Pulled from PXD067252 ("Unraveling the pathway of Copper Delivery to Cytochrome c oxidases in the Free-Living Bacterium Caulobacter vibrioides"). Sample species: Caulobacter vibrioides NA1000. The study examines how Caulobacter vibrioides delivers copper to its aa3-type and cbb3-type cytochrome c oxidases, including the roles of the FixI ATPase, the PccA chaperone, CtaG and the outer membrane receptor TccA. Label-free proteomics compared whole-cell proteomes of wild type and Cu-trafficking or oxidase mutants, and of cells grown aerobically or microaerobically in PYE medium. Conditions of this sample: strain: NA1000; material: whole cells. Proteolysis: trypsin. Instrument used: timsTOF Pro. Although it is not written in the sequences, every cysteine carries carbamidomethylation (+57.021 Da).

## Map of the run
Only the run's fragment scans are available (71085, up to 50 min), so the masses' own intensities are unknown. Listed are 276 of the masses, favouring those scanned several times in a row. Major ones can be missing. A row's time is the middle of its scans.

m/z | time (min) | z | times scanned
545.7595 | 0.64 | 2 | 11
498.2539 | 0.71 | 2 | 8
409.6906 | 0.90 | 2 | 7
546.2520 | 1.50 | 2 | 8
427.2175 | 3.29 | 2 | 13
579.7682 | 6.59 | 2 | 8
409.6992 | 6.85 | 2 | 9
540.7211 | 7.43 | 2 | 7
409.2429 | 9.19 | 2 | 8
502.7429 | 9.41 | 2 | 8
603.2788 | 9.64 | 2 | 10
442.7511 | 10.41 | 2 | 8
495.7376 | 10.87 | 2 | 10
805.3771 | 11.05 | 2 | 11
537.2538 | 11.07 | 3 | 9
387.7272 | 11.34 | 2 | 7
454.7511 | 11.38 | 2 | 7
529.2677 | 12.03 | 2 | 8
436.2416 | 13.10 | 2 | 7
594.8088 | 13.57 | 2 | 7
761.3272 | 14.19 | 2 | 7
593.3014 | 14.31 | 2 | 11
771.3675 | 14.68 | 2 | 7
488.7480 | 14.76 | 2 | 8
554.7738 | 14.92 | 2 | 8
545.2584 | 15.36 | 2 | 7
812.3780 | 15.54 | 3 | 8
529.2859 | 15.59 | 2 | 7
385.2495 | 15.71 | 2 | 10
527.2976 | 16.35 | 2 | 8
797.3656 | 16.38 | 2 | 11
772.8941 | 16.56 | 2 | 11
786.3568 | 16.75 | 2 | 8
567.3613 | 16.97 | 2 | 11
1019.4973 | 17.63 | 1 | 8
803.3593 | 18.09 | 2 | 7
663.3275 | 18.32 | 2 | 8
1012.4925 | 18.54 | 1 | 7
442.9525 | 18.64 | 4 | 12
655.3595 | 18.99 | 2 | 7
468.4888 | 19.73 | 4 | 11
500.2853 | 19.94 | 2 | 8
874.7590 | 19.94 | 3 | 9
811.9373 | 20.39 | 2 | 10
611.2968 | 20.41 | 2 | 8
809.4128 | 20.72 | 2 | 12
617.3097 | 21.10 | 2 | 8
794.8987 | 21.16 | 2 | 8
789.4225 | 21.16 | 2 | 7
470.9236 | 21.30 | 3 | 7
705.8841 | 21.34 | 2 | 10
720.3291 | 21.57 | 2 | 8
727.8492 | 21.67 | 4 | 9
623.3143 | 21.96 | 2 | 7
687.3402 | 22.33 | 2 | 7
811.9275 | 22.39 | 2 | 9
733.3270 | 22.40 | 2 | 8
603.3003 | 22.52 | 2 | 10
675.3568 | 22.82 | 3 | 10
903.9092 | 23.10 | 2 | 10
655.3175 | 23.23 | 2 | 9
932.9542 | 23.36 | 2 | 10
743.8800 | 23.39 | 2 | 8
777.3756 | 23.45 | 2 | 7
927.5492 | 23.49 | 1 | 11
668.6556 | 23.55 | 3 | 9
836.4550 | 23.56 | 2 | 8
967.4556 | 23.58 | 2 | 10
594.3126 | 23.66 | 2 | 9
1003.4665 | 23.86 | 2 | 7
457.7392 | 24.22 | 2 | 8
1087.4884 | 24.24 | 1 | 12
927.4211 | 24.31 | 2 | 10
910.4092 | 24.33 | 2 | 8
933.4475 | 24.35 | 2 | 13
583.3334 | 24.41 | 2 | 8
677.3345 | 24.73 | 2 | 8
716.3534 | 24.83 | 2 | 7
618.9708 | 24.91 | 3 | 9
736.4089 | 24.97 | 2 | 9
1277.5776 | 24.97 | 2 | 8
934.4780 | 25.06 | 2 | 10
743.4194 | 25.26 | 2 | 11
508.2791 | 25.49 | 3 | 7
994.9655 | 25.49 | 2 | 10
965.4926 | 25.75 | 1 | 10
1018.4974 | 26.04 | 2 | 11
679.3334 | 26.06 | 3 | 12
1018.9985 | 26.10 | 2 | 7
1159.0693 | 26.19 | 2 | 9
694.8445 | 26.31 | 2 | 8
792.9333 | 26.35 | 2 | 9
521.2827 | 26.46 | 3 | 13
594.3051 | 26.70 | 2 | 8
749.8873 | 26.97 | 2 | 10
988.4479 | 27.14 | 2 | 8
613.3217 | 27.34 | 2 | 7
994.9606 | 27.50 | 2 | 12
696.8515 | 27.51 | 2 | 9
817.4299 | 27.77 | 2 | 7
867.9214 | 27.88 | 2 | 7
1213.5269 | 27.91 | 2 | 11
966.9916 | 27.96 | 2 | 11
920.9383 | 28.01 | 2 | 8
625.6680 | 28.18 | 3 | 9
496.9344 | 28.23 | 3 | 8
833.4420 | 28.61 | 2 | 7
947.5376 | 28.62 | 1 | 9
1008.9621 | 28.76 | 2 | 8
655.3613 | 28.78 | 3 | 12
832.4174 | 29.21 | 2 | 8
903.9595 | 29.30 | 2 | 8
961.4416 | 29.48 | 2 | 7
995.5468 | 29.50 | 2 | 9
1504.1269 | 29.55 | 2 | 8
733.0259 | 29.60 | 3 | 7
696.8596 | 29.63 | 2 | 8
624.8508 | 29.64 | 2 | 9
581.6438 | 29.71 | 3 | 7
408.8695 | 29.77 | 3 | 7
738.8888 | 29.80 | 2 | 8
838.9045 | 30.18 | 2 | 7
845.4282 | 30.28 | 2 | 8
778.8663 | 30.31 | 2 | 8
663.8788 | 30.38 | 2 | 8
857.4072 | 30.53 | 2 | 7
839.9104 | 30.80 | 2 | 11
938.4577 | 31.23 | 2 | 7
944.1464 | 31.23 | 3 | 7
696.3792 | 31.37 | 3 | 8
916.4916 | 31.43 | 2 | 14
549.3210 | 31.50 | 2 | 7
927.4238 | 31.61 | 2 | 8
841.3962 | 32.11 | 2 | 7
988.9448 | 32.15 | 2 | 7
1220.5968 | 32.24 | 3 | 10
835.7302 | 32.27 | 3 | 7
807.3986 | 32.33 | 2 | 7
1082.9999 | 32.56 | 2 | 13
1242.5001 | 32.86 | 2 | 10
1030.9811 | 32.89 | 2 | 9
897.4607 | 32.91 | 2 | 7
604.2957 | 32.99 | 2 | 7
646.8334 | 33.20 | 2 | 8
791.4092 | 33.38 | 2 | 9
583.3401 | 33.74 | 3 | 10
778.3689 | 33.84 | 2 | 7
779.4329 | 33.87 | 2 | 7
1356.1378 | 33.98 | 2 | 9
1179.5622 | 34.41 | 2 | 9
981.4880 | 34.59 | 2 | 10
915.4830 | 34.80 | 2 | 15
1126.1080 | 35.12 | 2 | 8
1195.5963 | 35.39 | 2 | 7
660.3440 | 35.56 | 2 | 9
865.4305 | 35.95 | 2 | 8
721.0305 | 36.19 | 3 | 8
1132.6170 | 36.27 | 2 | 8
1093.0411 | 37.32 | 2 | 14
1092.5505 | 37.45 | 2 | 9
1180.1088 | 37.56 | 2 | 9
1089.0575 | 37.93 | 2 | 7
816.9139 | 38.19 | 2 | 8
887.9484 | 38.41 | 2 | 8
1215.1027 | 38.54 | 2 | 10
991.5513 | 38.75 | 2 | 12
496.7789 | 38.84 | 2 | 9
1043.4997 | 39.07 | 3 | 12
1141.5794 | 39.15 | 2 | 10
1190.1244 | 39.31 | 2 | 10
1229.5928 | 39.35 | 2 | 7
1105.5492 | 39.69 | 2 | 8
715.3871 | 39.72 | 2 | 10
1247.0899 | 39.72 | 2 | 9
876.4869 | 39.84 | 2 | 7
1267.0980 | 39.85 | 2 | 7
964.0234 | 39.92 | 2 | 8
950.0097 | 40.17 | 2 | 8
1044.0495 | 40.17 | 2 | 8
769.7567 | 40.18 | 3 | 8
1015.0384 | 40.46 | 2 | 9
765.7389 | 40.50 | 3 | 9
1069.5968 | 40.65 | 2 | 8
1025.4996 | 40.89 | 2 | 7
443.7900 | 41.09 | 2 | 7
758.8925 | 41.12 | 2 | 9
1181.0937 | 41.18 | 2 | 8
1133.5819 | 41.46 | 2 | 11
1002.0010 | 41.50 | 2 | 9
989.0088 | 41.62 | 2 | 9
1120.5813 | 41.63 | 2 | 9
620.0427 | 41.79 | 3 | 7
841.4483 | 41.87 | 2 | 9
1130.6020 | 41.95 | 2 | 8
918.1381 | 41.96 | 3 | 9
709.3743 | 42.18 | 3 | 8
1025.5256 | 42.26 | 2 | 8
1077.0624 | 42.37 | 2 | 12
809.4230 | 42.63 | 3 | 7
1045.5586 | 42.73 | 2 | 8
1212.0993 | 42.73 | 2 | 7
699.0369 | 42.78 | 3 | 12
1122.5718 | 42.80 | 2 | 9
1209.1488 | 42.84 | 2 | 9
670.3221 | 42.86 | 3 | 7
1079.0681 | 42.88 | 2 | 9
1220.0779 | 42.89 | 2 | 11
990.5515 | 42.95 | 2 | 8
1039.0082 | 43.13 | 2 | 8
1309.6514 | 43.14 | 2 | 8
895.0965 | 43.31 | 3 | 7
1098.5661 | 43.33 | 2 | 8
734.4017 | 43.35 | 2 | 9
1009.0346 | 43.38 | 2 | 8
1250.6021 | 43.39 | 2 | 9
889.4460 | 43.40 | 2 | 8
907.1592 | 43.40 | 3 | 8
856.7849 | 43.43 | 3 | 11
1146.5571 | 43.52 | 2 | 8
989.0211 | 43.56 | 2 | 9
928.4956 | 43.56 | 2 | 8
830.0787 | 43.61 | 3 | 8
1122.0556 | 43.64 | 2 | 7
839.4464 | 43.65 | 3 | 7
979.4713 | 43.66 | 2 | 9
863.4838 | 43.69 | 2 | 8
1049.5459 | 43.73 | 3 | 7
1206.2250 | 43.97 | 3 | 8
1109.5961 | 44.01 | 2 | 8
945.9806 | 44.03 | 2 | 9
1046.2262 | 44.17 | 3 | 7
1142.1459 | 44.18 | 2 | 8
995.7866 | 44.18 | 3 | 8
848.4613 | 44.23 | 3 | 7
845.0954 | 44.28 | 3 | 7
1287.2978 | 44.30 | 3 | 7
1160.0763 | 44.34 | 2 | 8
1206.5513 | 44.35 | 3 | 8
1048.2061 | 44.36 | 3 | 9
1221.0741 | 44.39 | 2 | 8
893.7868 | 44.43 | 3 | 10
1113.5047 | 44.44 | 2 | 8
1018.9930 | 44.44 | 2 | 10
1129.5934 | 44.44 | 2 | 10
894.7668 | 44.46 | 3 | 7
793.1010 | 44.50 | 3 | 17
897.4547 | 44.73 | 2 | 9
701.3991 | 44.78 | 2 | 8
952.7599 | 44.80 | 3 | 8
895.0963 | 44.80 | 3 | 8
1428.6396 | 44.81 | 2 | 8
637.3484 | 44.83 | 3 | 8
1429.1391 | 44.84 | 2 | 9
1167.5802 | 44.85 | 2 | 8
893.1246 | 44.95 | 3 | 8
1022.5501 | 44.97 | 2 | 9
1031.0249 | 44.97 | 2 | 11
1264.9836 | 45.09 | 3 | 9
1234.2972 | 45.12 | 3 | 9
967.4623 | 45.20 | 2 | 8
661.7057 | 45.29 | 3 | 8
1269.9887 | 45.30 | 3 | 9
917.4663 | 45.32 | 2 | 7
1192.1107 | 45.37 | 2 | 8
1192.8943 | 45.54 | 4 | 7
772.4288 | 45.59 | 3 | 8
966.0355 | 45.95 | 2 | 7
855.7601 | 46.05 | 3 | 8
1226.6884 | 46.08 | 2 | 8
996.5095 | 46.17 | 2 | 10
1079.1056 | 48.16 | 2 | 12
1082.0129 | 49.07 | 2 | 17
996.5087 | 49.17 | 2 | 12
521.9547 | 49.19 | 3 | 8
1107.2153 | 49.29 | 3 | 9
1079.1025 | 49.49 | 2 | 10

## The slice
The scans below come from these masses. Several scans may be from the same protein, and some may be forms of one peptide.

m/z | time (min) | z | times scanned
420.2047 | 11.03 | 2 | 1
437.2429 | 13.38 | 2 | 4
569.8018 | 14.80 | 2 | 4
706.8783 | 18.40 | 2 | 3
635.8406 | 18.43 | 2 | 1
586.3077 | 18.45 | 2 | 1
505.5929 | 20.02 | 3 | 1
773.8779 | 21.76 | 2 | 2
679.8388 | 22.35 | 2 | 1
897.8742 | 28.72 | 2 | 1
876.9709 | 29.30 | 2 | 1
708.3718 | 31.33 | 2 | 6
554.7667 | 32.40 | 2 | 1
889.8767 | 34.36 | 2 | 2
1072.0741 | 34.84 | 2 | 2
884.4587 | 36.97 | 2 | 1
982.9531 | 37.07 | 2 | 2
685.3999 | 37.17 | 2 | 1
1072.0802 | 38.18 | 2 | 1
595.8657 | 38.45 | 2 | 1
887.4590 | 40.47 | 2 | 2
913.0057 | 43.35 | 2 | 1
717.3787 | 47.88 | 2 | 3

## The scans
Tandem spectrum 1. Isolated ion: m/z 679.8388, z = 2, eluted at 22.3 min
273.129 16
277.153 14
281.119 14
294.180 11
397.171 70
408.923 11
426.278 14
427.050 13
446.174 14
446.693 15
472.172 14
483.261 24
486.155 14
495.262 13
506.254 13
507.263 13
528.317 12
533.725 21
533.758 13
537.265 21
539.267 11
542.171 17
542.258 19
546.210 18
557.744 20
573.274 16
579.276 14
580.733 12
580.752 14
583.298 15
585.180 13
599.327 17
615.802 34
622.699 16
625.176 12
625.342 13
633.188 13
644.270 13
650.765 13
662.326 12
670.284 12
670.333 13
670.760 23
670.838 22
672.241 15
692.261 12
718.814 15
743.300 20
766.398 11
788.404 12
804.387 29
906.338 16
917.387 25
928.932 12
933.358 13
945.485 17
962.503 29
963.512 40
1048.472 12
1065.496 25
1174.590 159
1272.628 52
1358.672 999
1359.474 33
Candidates: {"SPPDPVRDNSFK": "99%"}
Fragment annotation:
- precursor, 1358.672
- y10, 1174.590
- b4, 397.171
- y8, 962.503
- b10, 1065.496
- precursor-H2O++, 670.838
- y8-NH3, 945.485
- y2-NH3, 277.153
- y10-NH3++, 579.276
- y4, 495.262
- b10-NH3, 1048.472
- y6, 766.398
- y9++, 539.267
- y2, 294.180

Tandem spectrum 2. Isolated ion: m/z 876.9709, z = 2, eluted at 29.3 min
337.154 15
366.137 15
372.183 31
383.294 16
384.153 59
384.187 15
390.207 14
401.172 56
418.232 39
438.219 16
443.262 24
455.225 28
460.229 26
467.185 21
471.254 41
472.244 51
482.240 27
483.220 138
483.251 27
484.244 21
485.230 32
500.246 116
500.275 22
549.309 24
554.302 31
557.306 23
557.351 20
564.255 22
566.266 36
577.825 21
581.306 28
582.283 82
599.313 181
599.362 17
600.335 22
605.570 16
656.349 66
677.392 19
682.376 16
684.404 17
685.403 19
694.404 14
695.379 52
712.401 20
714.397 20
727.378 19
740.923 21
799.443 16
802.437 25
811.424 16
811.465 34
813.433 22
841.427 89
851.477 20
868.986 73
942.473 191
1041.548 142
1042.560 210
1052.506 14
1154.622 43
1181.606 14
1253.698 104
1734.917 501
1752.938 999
Candidates: {"QGSQVVIVTNATHGVSR": "99%"}
Fragment annotation:
- precursor, 1752.938
- y9, 942.473
- b6, 599.313
- y10, 1041.548
- b5-NH3, 483.220
- b5, 500.246
- y12, 1253.698
- y8, 841.427
- b6-NH3, 582.283
- y6, 656.349
- b4-NH3, 384.153
- b4, 401.172
- b7-NH3, 695.379
- y11, 1154.622
- b8, 811.465
- b6-H2O, 581.306
- b5-H2O, 482.240
- y11++, 577.825
- y14++, 740.923
- b7, 712.401
- y7, 727.378
- a7, 684.404
- b12-NH3, 1181.606

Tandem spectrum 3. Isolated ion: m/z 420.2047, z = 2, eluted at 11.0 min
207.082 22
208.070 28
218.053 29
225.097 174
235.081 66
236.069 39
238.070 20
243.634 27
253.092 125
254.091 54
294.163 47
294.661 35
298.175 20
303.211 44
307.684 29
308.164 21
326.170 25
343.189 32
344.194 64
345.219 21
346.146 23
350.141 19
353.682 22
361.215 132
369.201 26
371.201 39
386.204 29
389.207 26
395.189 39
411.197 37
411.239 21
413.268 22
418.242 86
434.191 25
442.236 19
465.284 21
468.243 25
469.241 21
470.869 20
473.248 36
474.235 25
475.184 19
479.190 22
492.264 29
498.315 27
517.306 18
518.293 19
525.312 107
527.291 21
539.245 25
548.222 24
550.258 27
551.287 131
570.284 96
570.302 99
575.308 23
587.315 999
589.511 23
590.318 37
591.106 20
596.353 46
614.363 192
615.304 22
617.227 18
Candidates: {"DHPEVSR": "70%", "other": "30%"}
Fragment annotation:
- y5, 587.315
- a2, 225.097
- y3, 361.215
- b2, 253.092
- y5-NH3, 570.284
- b2-H2O, 235.081
- y3-NH3, 344.194
- y5++, 294.163
- precursor-H2O++, 411.197
- PEV internal, 326.170
- b4, 479.190
- y6-H2O++, 353.682
- b3, 350.141

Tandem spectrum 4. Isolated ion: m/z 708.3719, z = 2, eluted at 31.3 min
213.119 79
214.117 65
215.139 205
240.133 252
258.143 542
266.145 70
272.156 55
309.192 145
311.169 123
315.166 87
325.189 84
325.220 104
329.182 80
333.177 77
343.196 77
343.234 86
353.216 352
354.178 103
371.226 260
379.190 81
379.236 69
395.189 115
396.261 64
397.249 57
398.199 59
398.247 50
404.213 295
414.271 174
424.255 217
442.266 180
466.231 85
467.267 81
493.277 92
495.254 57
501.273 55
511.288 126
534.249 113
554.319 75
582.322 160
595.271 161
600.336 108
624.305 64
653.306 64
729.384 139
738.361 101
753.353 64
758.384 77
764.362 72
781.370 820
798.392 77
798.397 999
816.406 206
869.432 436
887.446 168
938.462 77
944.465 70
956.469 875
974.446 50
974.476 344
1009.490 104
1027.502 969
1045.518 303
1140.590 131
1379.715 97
Candidates: {"GVTLASAST[Dehydrated]LEAEGK": "60%", "GVTLASASTLE[Dehydrated]AEGK": "25%", "other": "15%"}
Fragment annotation, taking the likeliest candidate:
- y8-H2O, 798.397
- y11-H2O, 1027.502
- y10-H2O, 956.469
- b3, 258.143
- y9-H2O, 869.432
- b4-H2O, 353.216
- y10, 974.476
- y11, 1045.518
- y4, 404.213
- b4, 371.226
- b3-H2O, 240.133
- b5-H2O, 424.255
- y8, 816.406
- TL internal, 215.139
- b5, 442.266
- a5, 414.271
- y9, 887.446
- b7-H2O, 582.322
- y7, 729.384
- y12-H2O, 1140.590
- b6-H2O, 511.288
- b7, 600.336
- y3-H2O, 315.166
- a4, 343.234
- y3, 333.177
- LASA internal, 343.196

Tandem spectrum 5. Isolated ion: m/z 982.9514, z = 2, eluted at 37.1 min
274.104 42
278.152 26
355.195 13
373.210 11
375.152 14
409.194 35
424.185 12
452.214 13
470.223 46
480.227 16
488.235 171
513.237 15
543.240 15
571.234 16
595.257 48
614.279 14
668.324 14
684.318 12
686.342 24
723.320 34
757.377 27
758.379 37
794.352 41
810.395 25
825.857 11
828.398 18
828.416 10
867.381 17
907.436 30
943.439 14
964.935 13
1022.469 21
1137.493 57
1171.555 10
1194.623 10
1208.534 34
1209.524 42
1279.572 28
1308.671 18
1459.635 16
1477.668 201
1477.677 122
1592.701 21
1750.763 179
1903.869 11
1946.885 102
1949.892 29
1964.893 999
Candidates: {"TLTGDPTAADDLAQDAMMK": "99%"}
Fragment annotation:
- precursor, 1964.893
- y14, 1477.668
- y17, 1750.763
- b5, 488.235
- y10, 1137.493
- y5, 595.257
- b5-H2O, 470.223
- TGD internal, 274.104
- y7, 794.352
- y3, 409.194
- y6, 723.320
- y11, 1208.534
- y8, 907.436
- y12, 1279.572
- b8, 757.377
- y2, 278.152
- b9-H2O, 810.395
- b7, 686.342
- y15, 1592.701
- y9, 1022.469
- y17-NH3++, 867.381
- y4, 480.227
- PTAADD internal, 571.234
- y14-H2O, 1459.635
- b7-H2O, 668.324
- b10, 943.439
- b4-H2O, 355.195
- b4, 373.210
- b9, 828.416
- b12, 1171.555

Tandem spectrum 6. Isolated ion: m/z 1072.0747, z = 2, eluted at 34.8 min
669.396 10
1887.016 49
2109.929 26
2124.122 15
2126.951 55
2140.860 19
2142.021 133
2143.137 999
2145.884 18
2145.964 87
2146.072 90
Candidates: {"AGQPPVVYLHGGPGGSAVGGLPR": "60%", "other": "40%"}
Fragment annotation:
- precursor, 2143.137
- y20, 1887.016
- y7, 669.396

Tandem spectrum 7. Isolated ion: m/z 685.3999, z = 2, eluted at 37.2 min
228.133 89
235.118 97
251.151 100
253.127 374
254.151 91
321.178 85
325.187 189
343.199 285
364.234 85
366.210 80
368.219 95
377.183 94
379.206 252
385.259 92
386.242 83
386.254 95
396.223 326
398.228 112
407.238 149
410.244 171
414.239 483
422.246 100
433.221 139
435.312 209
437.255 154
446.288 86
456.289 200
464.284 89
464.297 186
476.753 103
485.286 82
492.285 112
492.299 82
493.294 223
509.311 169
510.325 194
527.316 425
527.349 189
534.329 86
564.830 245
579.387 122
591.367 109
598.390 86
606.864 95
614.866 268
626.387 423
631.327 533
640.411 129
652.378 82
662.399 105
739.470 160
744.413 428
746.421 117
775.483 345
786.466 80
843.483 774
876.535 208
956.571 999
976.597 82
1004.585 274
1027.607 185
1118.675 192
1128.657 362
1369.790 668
Candidates: {"AAVTALVLHGALPH": "99%"}
Fragment annotation:
- y9, 956.571
- y8, 843.483
- precursor, 1369.790
- y6, 631.327
- b5, 414.239
- y7, 744.413
- b6, 527.316
- b7, 626.387
- y2, 253.127
- y11, 1128.657
- b5-H2O, 396.223
- b4, 343.199
- b11, 1004.585
- LHGA internal, 379.206
- y11++, 564.830
- b9, 876.535
- b4-H2O, 325.187
- y10, 1027.607
- b6-H2O, 509.311
- b8, 739.470
- y4, 437.255
- VLHG internal, 407.238
- LH internal, 251.151
- y8++, 422.246
- y2-H2O, 235.118
- a7, 598.390
- a5, 386.242
- a11, 976.597
- y3, 366.210

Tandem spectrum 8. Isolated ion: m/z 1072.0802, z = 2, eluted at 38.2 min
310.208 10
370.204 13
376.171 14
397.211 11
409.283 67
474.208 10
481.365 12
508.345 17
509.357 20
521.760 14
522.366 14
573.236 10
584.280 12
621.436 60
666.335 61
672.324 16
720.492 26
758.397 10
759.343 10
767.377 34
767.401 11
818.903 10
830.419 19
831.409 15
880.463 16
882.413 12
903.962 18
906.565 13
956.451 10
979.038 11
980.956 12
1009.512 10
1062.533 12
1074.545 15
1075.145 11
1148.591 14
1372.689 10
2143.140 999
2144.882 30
Candidates: {"VPLVVIVGENDQITPAEGHR": "90%"}
Fragment annotation:
- precursor, 2143.140
- b4, 409.283
- y6, 666.335
- b6, 621.436
- y7, 767.377
- b7, 720.492
- b5, 508.345
- y8, 880.463
- b9, 906.565
- b3, 310.208

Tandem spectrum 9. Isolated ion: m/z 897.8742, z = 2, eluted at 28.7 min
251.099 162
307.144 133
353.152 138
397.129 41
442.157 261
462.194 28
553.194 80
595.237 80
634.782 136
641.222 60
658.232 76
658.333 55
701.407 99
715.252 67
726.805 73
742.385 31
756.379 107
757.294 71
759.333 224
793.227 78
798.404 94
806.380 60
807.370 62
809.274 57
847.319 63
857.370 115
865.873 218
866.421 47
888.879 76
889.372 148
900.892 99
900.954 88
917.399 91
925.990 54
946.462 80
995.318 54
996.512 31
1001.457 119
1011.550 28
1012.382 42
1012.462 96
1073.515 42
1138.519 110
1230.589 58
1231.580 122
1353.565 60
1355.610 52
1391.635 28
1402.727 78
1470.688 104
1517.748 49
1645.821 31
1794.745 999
Candidates: {"DYYSEGQFM[Oxidation]THLCK": "90%"}
Fragment annotation:
- precursor, 1794.745
- b3, 442.157
- precursor-CH4SO++, 865.873
- a2, 251.099
- precursor-NH3++, 889.372
- y2, 307.144
- b5, 658.232
- precursor-H2O++, 888.879
- b6, 715.252
- y11, 1353.565
- y5, 658.333
- y9-CH4SO, 1073.515

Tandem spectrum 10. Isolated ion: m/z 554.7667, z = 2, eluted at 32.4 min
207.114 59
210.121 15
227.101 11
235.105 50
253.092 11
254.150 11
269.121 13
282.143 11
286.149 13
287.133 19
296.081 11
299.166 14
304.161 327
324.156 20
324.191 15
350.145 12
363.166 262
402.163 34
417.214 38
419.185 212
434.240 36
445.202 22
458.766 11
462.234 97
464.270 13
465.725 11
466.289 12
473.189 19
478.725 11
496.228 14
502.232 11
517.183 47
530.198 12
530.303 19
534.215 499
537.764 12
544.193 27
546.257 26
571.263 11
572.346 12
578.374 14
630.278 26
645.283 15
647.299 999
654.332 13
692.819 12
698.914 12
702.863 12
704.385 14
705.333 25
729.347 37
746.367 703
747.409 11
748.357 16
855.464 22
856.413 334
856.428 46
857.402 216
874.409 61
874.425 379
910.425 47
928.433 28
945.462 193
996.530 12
Candidates: {"YAQVIDDER": "99%"}
Fragment annotation:
- y5, 647.299
- y6, 746.367
- y4, 534.215
- y7, 874.425
- y7-H2O, 856.413
- y2, 304.161
- b3, 363.166
- y7-NH3, 857.402
- y3, 419.185
- y8, 945.462
- b4, 462.234
- a2, 207.114
- b2, 235.105
- y4-NH3, 517.183
- y6-NH3, 729.347
- a4, 434.240
- y3-NH3, 402.163
- y8-NH3, 928.433
- y5-NH3, 630.278
- precursor-NH3++, 546.257
- y5++, 324.156
- y2-NH3, 287.133
- IDDE internal, 473.189
- y2-H2O, 286.149

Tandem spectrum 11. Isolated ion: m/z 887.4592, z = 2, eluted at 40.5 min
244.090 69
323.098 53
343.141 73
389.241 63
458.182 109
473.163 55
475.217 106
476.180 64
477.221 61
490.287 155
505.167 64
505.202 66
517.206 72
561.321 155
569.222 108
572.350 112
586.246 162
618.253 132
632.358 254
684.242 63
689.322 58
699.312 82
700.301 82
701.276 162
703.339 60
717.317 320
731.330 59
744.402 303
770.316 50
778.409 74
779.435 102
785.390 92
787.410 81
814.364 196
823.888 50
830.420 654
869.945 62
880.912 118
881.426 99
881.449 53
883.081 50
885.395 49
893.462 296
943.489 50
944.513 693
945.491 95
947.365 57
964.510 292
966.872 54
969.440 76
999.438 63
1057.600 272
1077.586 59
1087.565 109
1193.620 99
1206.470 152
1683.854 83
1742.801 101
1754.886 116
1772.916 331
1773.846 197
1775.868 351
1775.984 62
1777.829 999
Candidates: {"VTCDQLILSGDGLLNR": "99%"}
Fragment annotation:
- y9, 944.513
- b7, 830.420
- b6, 717.317
- y7, 744.402
- y10, 1057.600
- y5, 572.350
- b6-H2O, 699.312
- b6-NH3, 700.301
- y14++, 787.410
- y14-H2O++, 778.409
- b3-H2O, 343.141
- CDQL internal, 517.206
- b4, 476.180
- TCDQ internal, 505.167
- b8, 943.489

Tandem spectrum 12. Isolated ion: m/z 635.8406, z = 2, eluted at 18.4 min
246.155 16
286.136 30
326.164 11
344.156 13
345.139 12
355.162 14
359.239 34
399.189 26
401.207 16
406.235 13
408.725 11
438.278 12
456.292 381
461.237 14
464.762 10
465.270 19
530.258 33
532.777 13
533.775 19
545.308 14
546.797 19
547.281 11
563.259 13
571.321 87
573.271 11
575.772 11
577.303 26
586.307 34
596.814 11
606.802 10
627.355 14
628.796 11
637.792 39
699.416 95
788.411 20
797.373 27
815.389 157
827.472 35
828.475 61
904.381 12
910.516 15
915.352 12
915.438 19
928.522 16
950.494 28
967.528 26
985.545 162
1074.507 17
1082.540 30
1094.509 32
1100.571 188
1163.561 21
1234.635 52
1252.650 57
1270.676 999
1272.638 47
Candidates: {"VADGTQKDPIAR": "99%"}
Fragment annotation:
- precursor, 1270.676
- y4, 456.292
- y10, 1100.571
- y9, 985.545
- b8, 815.389
- y6, 699.416
- y5, 571.321
- y7, 827.472
- y3, 359.239
- y11++, 586.307
- b3, 286.136
- b8-H2O, 797.373
- b8-H2O++, 399.189
- y9-H2O, 967.528
- y11-H2O++, 577.303
- y2, 246.155
- y8, 928.522
- y8-H2O, 910.516
- ADGT internal, 345.139
- y8++, 464.762

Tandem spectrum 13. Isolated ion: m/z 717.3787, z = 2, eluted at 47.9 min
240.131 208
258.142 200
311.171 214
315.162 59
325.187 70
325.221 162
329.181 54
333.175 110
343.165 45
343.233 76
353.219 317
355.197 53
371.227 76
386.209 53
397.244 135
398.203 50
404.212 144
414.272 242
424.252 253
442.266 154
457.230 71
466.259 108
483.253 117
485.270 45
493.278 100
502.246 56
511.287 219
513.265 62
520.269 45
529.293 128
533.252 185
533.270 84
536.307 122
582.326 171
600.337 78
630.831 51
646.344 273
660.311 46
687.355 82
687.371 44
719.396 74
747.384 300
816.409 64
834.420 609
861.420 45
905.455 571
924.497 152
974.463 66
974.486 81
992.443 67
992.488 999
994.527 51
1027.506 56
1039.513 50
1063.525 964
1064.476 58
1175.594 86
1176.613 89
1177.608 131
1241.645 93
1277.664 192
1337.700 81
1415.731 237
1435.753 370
Candidates: {"GVTLASASTLEAEGK": "99%"}
Fragment annotation:
- y10, 992.488
- y11, 1063.525
- y8, 834.420
- y9, 905.455
- b4-H2O, 353.219
- y7, 747.384
- y6, 646.344
- b5-H2O, 424.252
- a5, 414.272
- b6-H2O, 511.287
- b3-H2O, 240.131
- b3, 258.142
- y13, 1277.664
- y5, 533.252
- b7-H2O, 582.326
- b5, 442.266
- y4, 404.212
- b6, 529.293
- y3, 333.175
- y12, 1176.613
- y10-H2O, 974.486
- b7, 600.337
- a4, 343.233
- b4, 371.227
- y8-H2O, 816.409
- y3-H2O, 315.162
- y4-H2O, 386.209
- y13-NH3++, 630.831
- b8, 687.371

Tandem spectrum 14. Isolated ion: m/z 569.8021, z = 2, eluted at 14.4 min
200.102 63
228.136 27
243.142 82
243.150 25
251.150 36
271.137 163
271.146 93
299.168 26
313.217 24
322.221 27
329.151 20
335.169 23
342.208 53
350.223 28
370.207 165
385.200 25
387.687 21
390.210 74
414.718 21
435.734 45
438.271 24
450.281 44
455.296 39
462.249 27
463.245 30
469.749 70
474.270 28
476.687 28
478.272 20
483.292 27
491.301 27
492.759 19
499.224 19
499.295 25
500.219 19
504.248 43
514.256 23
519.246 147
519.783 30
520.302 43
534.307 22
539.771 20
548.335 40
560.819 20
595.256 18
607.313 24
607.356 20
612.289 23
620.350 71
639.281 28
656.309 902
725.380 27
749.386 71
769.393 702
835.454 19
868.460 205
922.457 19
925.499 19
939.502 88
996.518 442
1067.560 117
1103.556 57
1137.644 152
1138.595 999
Candidates: {"AAGAVIHENTR": "99%"}
Fragment annotation:
- precursor, 1138.595
- y5, 656.309
- y6, 769.393
- y9, 996.518
- y7, 868.460
- b5, 370.207
- b4, 271.137
- y4, 519.246
- y10, 1067.560
- y8, 939.502
- y3, 390.210
- b8, 749.386
- b7, 620.350
- b3, 200.102
- a6, 455.296
- IH internal, 251.150
- y5-NH3, 639.281
- GAV internal, 228.136
- b6, 483.292
- AGAV internal, 299.168
- y6++, 385.200

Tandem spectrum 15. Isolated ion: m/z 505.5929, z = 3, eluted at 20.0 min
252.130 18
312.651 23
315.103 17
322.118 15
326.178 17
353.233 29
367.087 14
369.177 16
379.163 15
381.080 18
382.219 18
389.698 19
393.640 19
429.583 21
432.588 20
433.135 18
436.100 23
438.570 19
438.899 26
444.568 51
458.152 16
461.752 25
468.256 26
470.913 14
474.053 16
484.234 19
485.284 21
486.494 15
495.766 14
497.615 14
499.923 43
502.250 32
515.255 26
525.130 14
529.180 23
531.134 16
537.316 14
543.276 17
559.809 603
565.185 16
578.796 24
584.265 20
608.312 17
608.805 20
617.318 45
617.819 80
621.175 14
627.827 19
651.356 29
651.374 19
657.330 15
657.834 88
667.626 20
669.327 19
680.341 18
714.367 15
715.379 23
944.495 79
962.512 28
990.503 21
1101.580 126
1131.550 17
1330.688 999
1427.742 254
Compared with scan 1, this peptide measures about 156.09 Da heavier. Moved by the same mass, divided by the ion's charge: that scan's y4 to 651.356 (y5 here), y9++ to 617.318 (y10++ here), y10 to 1330.688 (y11 here).
Candidates: {"SPPDPVRDNSFKR": "99%"}
Fragment annotation:
- y11, 1330.688
- y9++, 559.809
- y12, 1427.742
- y9-NH3, 1101.580
- y10++, 617.318
- precursor-NH3+++, 499.923
- PVR internal, 353.233
- y5, 651.356
- DPVR internal, 468.256
- y7++, 461.752
- y10-NH3++, 608.805
- PDPVRD internal, 680.341
- y5++, 326.178
- y10-H2O++, 608.312
- y11-NH3++, 657.330
- b4-H2O, 379.163
- y12++, 714.367
- y4, 537.316

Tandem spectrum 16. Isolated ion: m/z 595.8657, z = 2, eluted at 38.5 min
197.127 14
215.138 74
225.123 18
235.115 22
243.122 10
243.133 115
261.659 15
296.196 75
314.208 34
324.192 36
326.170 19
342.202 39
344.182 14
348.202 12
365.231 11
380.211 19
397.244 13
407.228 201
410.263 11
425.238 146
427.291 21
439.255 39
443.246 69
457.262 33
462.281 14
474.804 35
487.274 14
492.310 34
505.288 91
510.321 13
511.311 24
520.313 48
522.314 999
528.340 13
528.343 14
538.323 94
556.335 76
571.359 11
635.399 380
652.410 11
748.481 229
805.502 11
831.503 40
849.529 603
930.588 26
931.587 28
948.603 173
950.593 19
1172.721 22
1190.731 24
Candidates: {"ELVTLIPHLR": "99%"}
Fragment annotation:
- y4, 522.314
- y7, 849.529
- y5, 635.399
- y6, 748.481
- y8, 948.603
- b4-H2O, 425.238
- b2, 243.133
- b5-H2O, 538.323
- y4-NH3, 505.288
- b5, 556.335
- a2, 215.138
- b4, 443.246
- b3, 342.202
- b3-H2O, 324.192
- y8++, 474.804
- a3, 314.208
- y8-H2O iso1, 931.587
- y8-H2O, 930.588
- precursor, 1190.731
- LVTL internal, 427.291
- b2-H2O, 225.123
- a5, 528.340
- IPH internal, 348.202

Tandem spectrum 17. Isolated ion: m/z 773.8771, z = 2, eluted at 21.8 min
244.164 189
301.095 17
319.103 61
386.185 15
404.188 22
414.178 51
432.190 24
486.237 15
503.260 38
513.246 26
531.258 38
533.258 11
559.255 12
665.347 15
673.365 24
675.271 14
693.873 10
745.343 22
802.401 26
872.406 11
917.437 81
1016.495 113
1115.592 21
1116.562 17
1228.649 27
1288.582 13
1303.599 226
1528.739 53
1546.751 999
Candidates: {"CGTLVVDETRGDPK": "99%"}
Fragment annotation:
- precursor, 1546.751
- b12, 1303.599
- y2, 244.164
- y9, 1016.495
- y8, 917.437
- b3, 319.103
- b4-H2O, 414.178
- a5, 503.260
- b5, 531.258
- y11, 1228.649
- y7, 802.401
- b5-H2O, 513.246
- y6, 673.365
- b4, 432.190
- b7, 745.343
- b3-H2O, 301.095
- y12++, 665.347
- y13++, 693.873

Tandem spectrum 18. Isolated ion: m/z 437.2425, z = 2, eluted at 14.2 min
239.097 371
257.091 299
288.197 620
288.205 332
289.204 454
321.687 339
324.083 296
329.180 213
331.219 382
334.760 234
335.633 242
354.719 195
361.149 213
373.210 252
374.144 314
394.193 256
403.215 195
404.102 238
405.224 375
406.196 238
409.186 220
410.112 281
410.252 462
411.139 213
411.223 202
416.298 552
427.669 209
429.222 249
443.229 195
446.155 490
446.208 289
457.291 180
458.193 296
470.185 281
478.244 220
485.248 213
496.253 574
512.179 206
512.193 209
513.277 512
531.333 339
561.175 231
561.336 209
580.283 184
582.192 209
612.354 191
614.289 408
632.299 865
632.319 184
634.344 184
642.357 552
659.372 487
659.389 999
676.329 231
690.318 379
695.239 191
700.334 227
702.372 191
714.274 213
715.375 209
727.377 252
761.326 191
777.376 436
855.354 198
Candidates: {"DVQDLRK": "60%", "other": "40%"}
Fragment annotation:
- y5, 659.389
- y3, 416.298
- y5-NH3, 642.357
- y5-NH3++, 321.687
- y4, 531.333
- b4, 458.193
- b6, 727.377

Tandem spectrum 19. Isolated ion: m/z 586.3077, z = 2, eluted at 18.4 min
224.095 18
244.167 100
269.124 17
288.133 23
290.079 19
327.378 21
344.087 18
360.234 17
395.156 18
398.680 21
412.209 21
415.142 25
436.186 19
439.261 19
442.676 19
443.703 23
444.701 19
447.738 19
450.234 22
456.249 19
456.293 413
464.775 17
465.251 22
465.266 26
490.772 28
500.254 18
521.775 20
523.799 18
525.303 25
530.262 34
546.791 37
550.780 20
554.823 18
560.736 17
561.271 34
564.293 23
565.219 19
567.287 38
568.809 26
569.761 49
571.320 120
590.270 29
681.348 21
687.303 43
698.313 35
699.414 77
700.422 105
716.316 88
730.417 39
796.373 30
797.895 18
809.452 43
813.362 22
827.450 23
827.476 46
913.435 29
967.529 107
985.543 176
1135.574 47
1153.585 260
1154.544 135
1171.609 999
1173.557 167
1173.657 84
Against scan 12, this peptide measures about 99.07 Da lighter. The peaks in common include that scan's y4, y5, y6, y7 and y9. Moved by the same mass: that scan's b8 to 716.316 (b7 here).
Candidates: {"ADGTQKDPIAR": "99%"}
Fragment annotation:
- precursor, 1171.609
- y4, 456.293
- y9, 985.543
- y5, 571.320
- y9-H2O, 967.529
- b7, 716.316
- y6, 699.414
- y7, 827.476
- y7-H2O, 809.452
- b7-H2O, 698.313
- b8, 813.362
- b8-NH3++, 398.680
- y10++, 550.780
- y4-NH3, 439.261
- y8-NH3++, 456.249

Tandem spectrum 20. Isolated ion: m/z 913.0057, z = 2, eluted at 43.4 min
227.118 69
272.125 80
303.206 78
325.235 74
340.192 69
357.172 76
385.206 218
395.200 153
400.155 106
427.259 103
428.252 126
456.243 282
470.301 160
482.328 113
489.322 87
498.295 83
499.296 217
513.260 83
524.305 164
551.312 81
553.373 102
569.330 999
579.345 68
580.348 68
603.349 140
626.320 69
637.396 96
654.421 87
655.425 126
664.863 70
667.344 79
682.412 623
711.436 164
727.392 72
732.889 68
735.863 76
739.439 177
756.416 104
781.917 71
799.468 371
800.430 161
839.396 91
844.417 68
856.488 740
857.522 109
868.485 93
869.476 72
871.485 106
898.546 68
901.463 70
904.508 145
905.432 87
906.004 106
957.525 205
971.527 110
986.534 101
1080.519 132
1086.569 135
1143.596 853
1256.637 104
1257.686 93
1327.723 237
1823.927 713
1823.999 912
Candidates: {"LLAEAALGETGPVDLLSR": "99%"}
Fragment annotation:
- b6, 569.330
- y11, 1143.596
- y8, 856.488
- b7, 682.412
- y7, 799.468
- y13, 1327.723
- LAEA internal, 385.206
- y9, 957.525
- b8, 739.439
- a8, 711.436
- y4-H2O, 470.301
- precursor-NH3++, 904.508
- y5, 603.349
- y10, 1086.569
- b4, 427.259
- b9, 868.485
- a7, 654.421
- b5, 498.295
- b6-H2O, 551.312
- AEA internal, 272.125

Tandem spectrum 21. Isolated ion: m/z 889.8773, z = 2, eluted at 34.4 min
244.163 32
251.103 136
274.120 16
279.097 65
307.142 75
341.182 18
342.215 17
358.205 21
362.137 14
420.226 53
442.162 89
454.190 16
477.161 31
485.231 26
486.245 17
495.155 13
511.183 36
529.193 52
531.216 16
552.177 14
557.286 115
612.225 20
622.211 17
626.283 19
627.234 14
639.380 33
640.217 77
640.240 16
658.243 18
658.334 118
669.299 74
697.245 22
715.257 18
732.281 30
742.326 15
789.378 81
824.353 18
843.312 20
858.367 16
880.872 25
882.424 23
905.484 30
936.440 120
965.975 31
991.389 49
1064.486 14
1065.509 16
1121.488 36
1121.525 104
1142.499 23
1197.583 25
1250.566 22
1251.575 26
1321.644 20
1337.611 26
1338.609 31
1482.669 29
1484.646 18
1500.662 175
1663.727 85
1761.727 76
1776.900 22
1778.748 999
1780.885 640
Relative to scan 9, this peptide measures about 15.99 Da lighter. Recurring here: scan 9's b3, b5, b6, y2 and y5.
Candidates: {"DYYSEGQFMTHLCK": "99%"}
Fragment annotation:
- precursor, 1778.748
- y12, 1500.662
- a2, 251.103
- y7, 936.440
- y5, 658.334
- y4, 557.286
- y9, 1121.525
- b3, 442.162
- y13, 1663.727
- y6, 789.378
- b5-H2O, 640.217
- y2, 307.142
- y11++, 669.299
- b2, 279.097
- y3, 420.226
- b4, 529.193
- b4-H2O, 511.183
- y11 iso1, 1338.609
- y12-H2O, 1482.669
- y10 iso1, 1251.575
- y11, 1337.611
- precursor-H2O++, 880.872
- b6-H2O, 697.245
- y10, 1250.566
- b7, 843.312
- b5, 658.243
- b6, 715.257
- y12-NH3++, 742.326
- y8, 1064.486

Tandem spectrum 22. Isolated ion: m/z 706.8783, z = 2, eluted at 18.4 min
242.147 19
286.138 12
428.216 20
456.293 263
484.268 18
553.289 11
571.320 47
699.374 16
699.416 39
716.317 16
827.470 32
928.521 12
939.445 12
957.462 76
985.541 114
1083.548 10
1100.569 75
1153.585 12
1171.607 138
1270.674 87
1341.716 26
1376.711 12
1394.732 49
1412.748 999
Relative to scan 12, this peptide measures about 142.08 Da heavier. Recurring here: that scan's y4, y5, y6, y7, y8, y9 and y10. Shifted by that mass: that scan's b3 to 428.216 (b5 here), b8 to 957.462 (b10 here).
Candidates: {"AAVADGTQKDPIAR": "99%"}
Fragment annotation:
- precursor, 1412.748
- y4, 456.293
- y11, 1171.607
- y9, 985.541
- y12, 1270.674
- b10, 957.462
- y10, 1100.569
- y5, 571.320
- y6, 699.416
- y7, 827.470
- y13, 1341.716
- b5, 428.216
- b3, 242.147
- y9-H2O++, 484.268
- VAD internal, 286.138
- y8, 928.521
- b10-H2O, 939.445
- y10-NH3, 1083.548

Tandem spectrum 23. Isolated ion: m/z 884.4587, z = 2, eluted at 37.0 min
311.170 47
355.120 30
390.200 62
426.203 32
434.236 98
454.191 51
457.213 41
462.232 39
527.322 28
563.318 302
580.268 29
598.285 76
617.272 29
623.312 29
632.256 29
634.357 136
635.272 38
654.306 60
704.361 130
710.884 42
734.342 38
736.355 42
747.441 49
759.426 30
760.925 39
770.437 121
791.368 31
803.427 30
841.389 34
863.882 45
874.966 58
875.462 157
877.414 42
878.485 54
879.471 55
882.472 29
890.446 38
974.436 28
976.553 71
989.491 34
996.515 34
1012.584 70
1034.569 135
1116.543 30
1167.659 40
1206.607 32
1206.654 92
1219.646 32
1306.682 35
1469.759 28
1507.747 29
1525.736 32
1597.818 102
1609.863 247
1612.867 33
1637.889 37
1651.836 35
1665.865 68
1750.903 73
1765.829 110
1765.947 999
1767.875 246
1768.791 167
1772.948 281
Candidates: {"VAAGYSGQGVMLAPYVGK": "99%"}
Fragment annotation:
- y5, 563.318
- precursor-H2O++, 875.462
- y6, 634.357
- y10, 1034.569
- y16, 1597.818
- y8, 878.485
- y7, 747.441
- b5, 462.232
- b10, 890.446
- b8, 734.342
- y13, 1306.682
- y17-NH3, 1651.836
- y12, 1219.646
- b9, 791.368
- b12-H2O, 1116.543
- y14, 1469.759
Likely also present: VGPGTGEGVQIGPLINEK (2+), giving b4 311.170, y3 390.200, b7 598.285, y7 770.437

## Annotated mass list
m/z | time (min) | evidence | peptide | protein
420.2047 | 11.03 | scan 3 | DHPEVSR (uncertain) | TetR-family transcriptional regulator (A0A0H3CAY2), if the peptide is right
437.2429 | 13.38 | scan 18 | DVQDLRK (uncertain) | Proline iminopeptidase (A0A0H3C4C7), if the peptide is right
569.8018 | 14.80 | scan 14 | AAGAVIHENTR | FAD dependent oxidoreductase (A0A0H3CCN0)
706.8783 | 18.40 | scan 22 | AAVADGTQKDPIAR | Proline iminopeptidase (A0A0H3C4C7)
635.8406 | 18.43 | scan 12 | VADGTQKDPIAR | Proline iminopeptidase (A0A0H3C4C7)
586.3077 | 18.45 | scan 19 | ADGTQKDPIAR | Proline iminopeptidase (A0A0H3C4C7)
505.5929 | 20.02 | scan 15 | SPPDPVRDNSFKR | sigT
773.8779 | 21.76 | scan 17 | CGTLVVDETRGDPK | Proline iminopeptidase (A0A0H3C4C7)
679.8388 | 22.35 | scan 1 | SPPDPVRDNSFK | sigT
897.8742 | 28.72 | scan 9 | DYYSEGQFM[Oxidation]THLCK | Proline iminopeptidase (A0A0H3C4C7)
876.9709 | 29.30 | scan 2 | QGSQVVIVTNATHGVSR | Proline iminopeptidase (A0A0H3C4C7)
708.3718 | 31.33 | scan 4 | GVTLASAST[Dehydrated]LEAEGK (site uncertain) | rplR
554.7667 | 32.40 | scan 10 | YAQVIDDER | rplR
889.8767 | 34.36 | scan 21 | DYYSEGQFMTHLCK | Proline iminopeptidase (A0A0H3C4C7)
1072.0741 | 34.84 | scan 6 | AGQPPVVYLHGGPGGSAVGGLPR (uncertain) | Proline iminopeptidase (A0A0H3C4C7), if the peptide is right
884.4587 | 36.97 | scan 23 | VAAGYSGQGVMLAPYVGK | FAD dependent oxidoreductase (A0A0H3CCN0)
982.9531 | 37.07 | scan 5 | TLTGDPTAADDLAQDAMMK | sigT
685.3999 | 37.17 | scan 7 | AAVTALVLHGALPH | TetR-family transcriptional regulator (A0A0H3CAY2)
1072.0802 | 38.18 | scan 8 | VPLVVIVGENDQITPAEGHR | Alpha/beta hydrolase family protein (A0A0H3CCI3)
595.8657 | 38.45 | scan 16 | ELVTLIPHLR | sigT
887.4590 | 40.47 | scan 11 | VTCDQLILSGDGLLNR | FAD dependent oxidoreductase (A0A0H3CCN0)
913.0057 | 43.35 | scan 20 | LLAEAALGETGPVDLLSR | FAD dependent oxidoreductase (A0A0H3CCN0)
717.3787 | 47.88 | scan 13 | GVTLASASTLEAEGK | rplR

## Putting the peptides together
- Scans 1, 5, 15 and 16: 4 peptides of RNA polymerase EcfG family sigma factor sigT (sigT, A0A0H3CDS0). These scans cover residues 9-31 and 36-54 of its 201 residues.
- Scans 2, 9, 12, 17, 19, 21 and 22: 6 peptides of Proline iminopeptidase (CCNA_00357, A0A0H3C4C7). These scans cover residues 48-61, 328-341, 350-363 and 422-438 of its 475 residues. Scans 6 and 18 may belong here too.
- Scans 4, 10 and 13: 2 peptides of Large ribosomal subunit protein uL18 (rplR, B8H4F0). These scans cover residues 40-63 of its 116 residues.
- Scans 11, 14, 20 and 23: 4 peptides of FAD dependent oxidoreductase (CCNA_03229, A0A0H3CCN0). These scans cover residues 202-212, 232-247 and 364-399 of its 429 residues.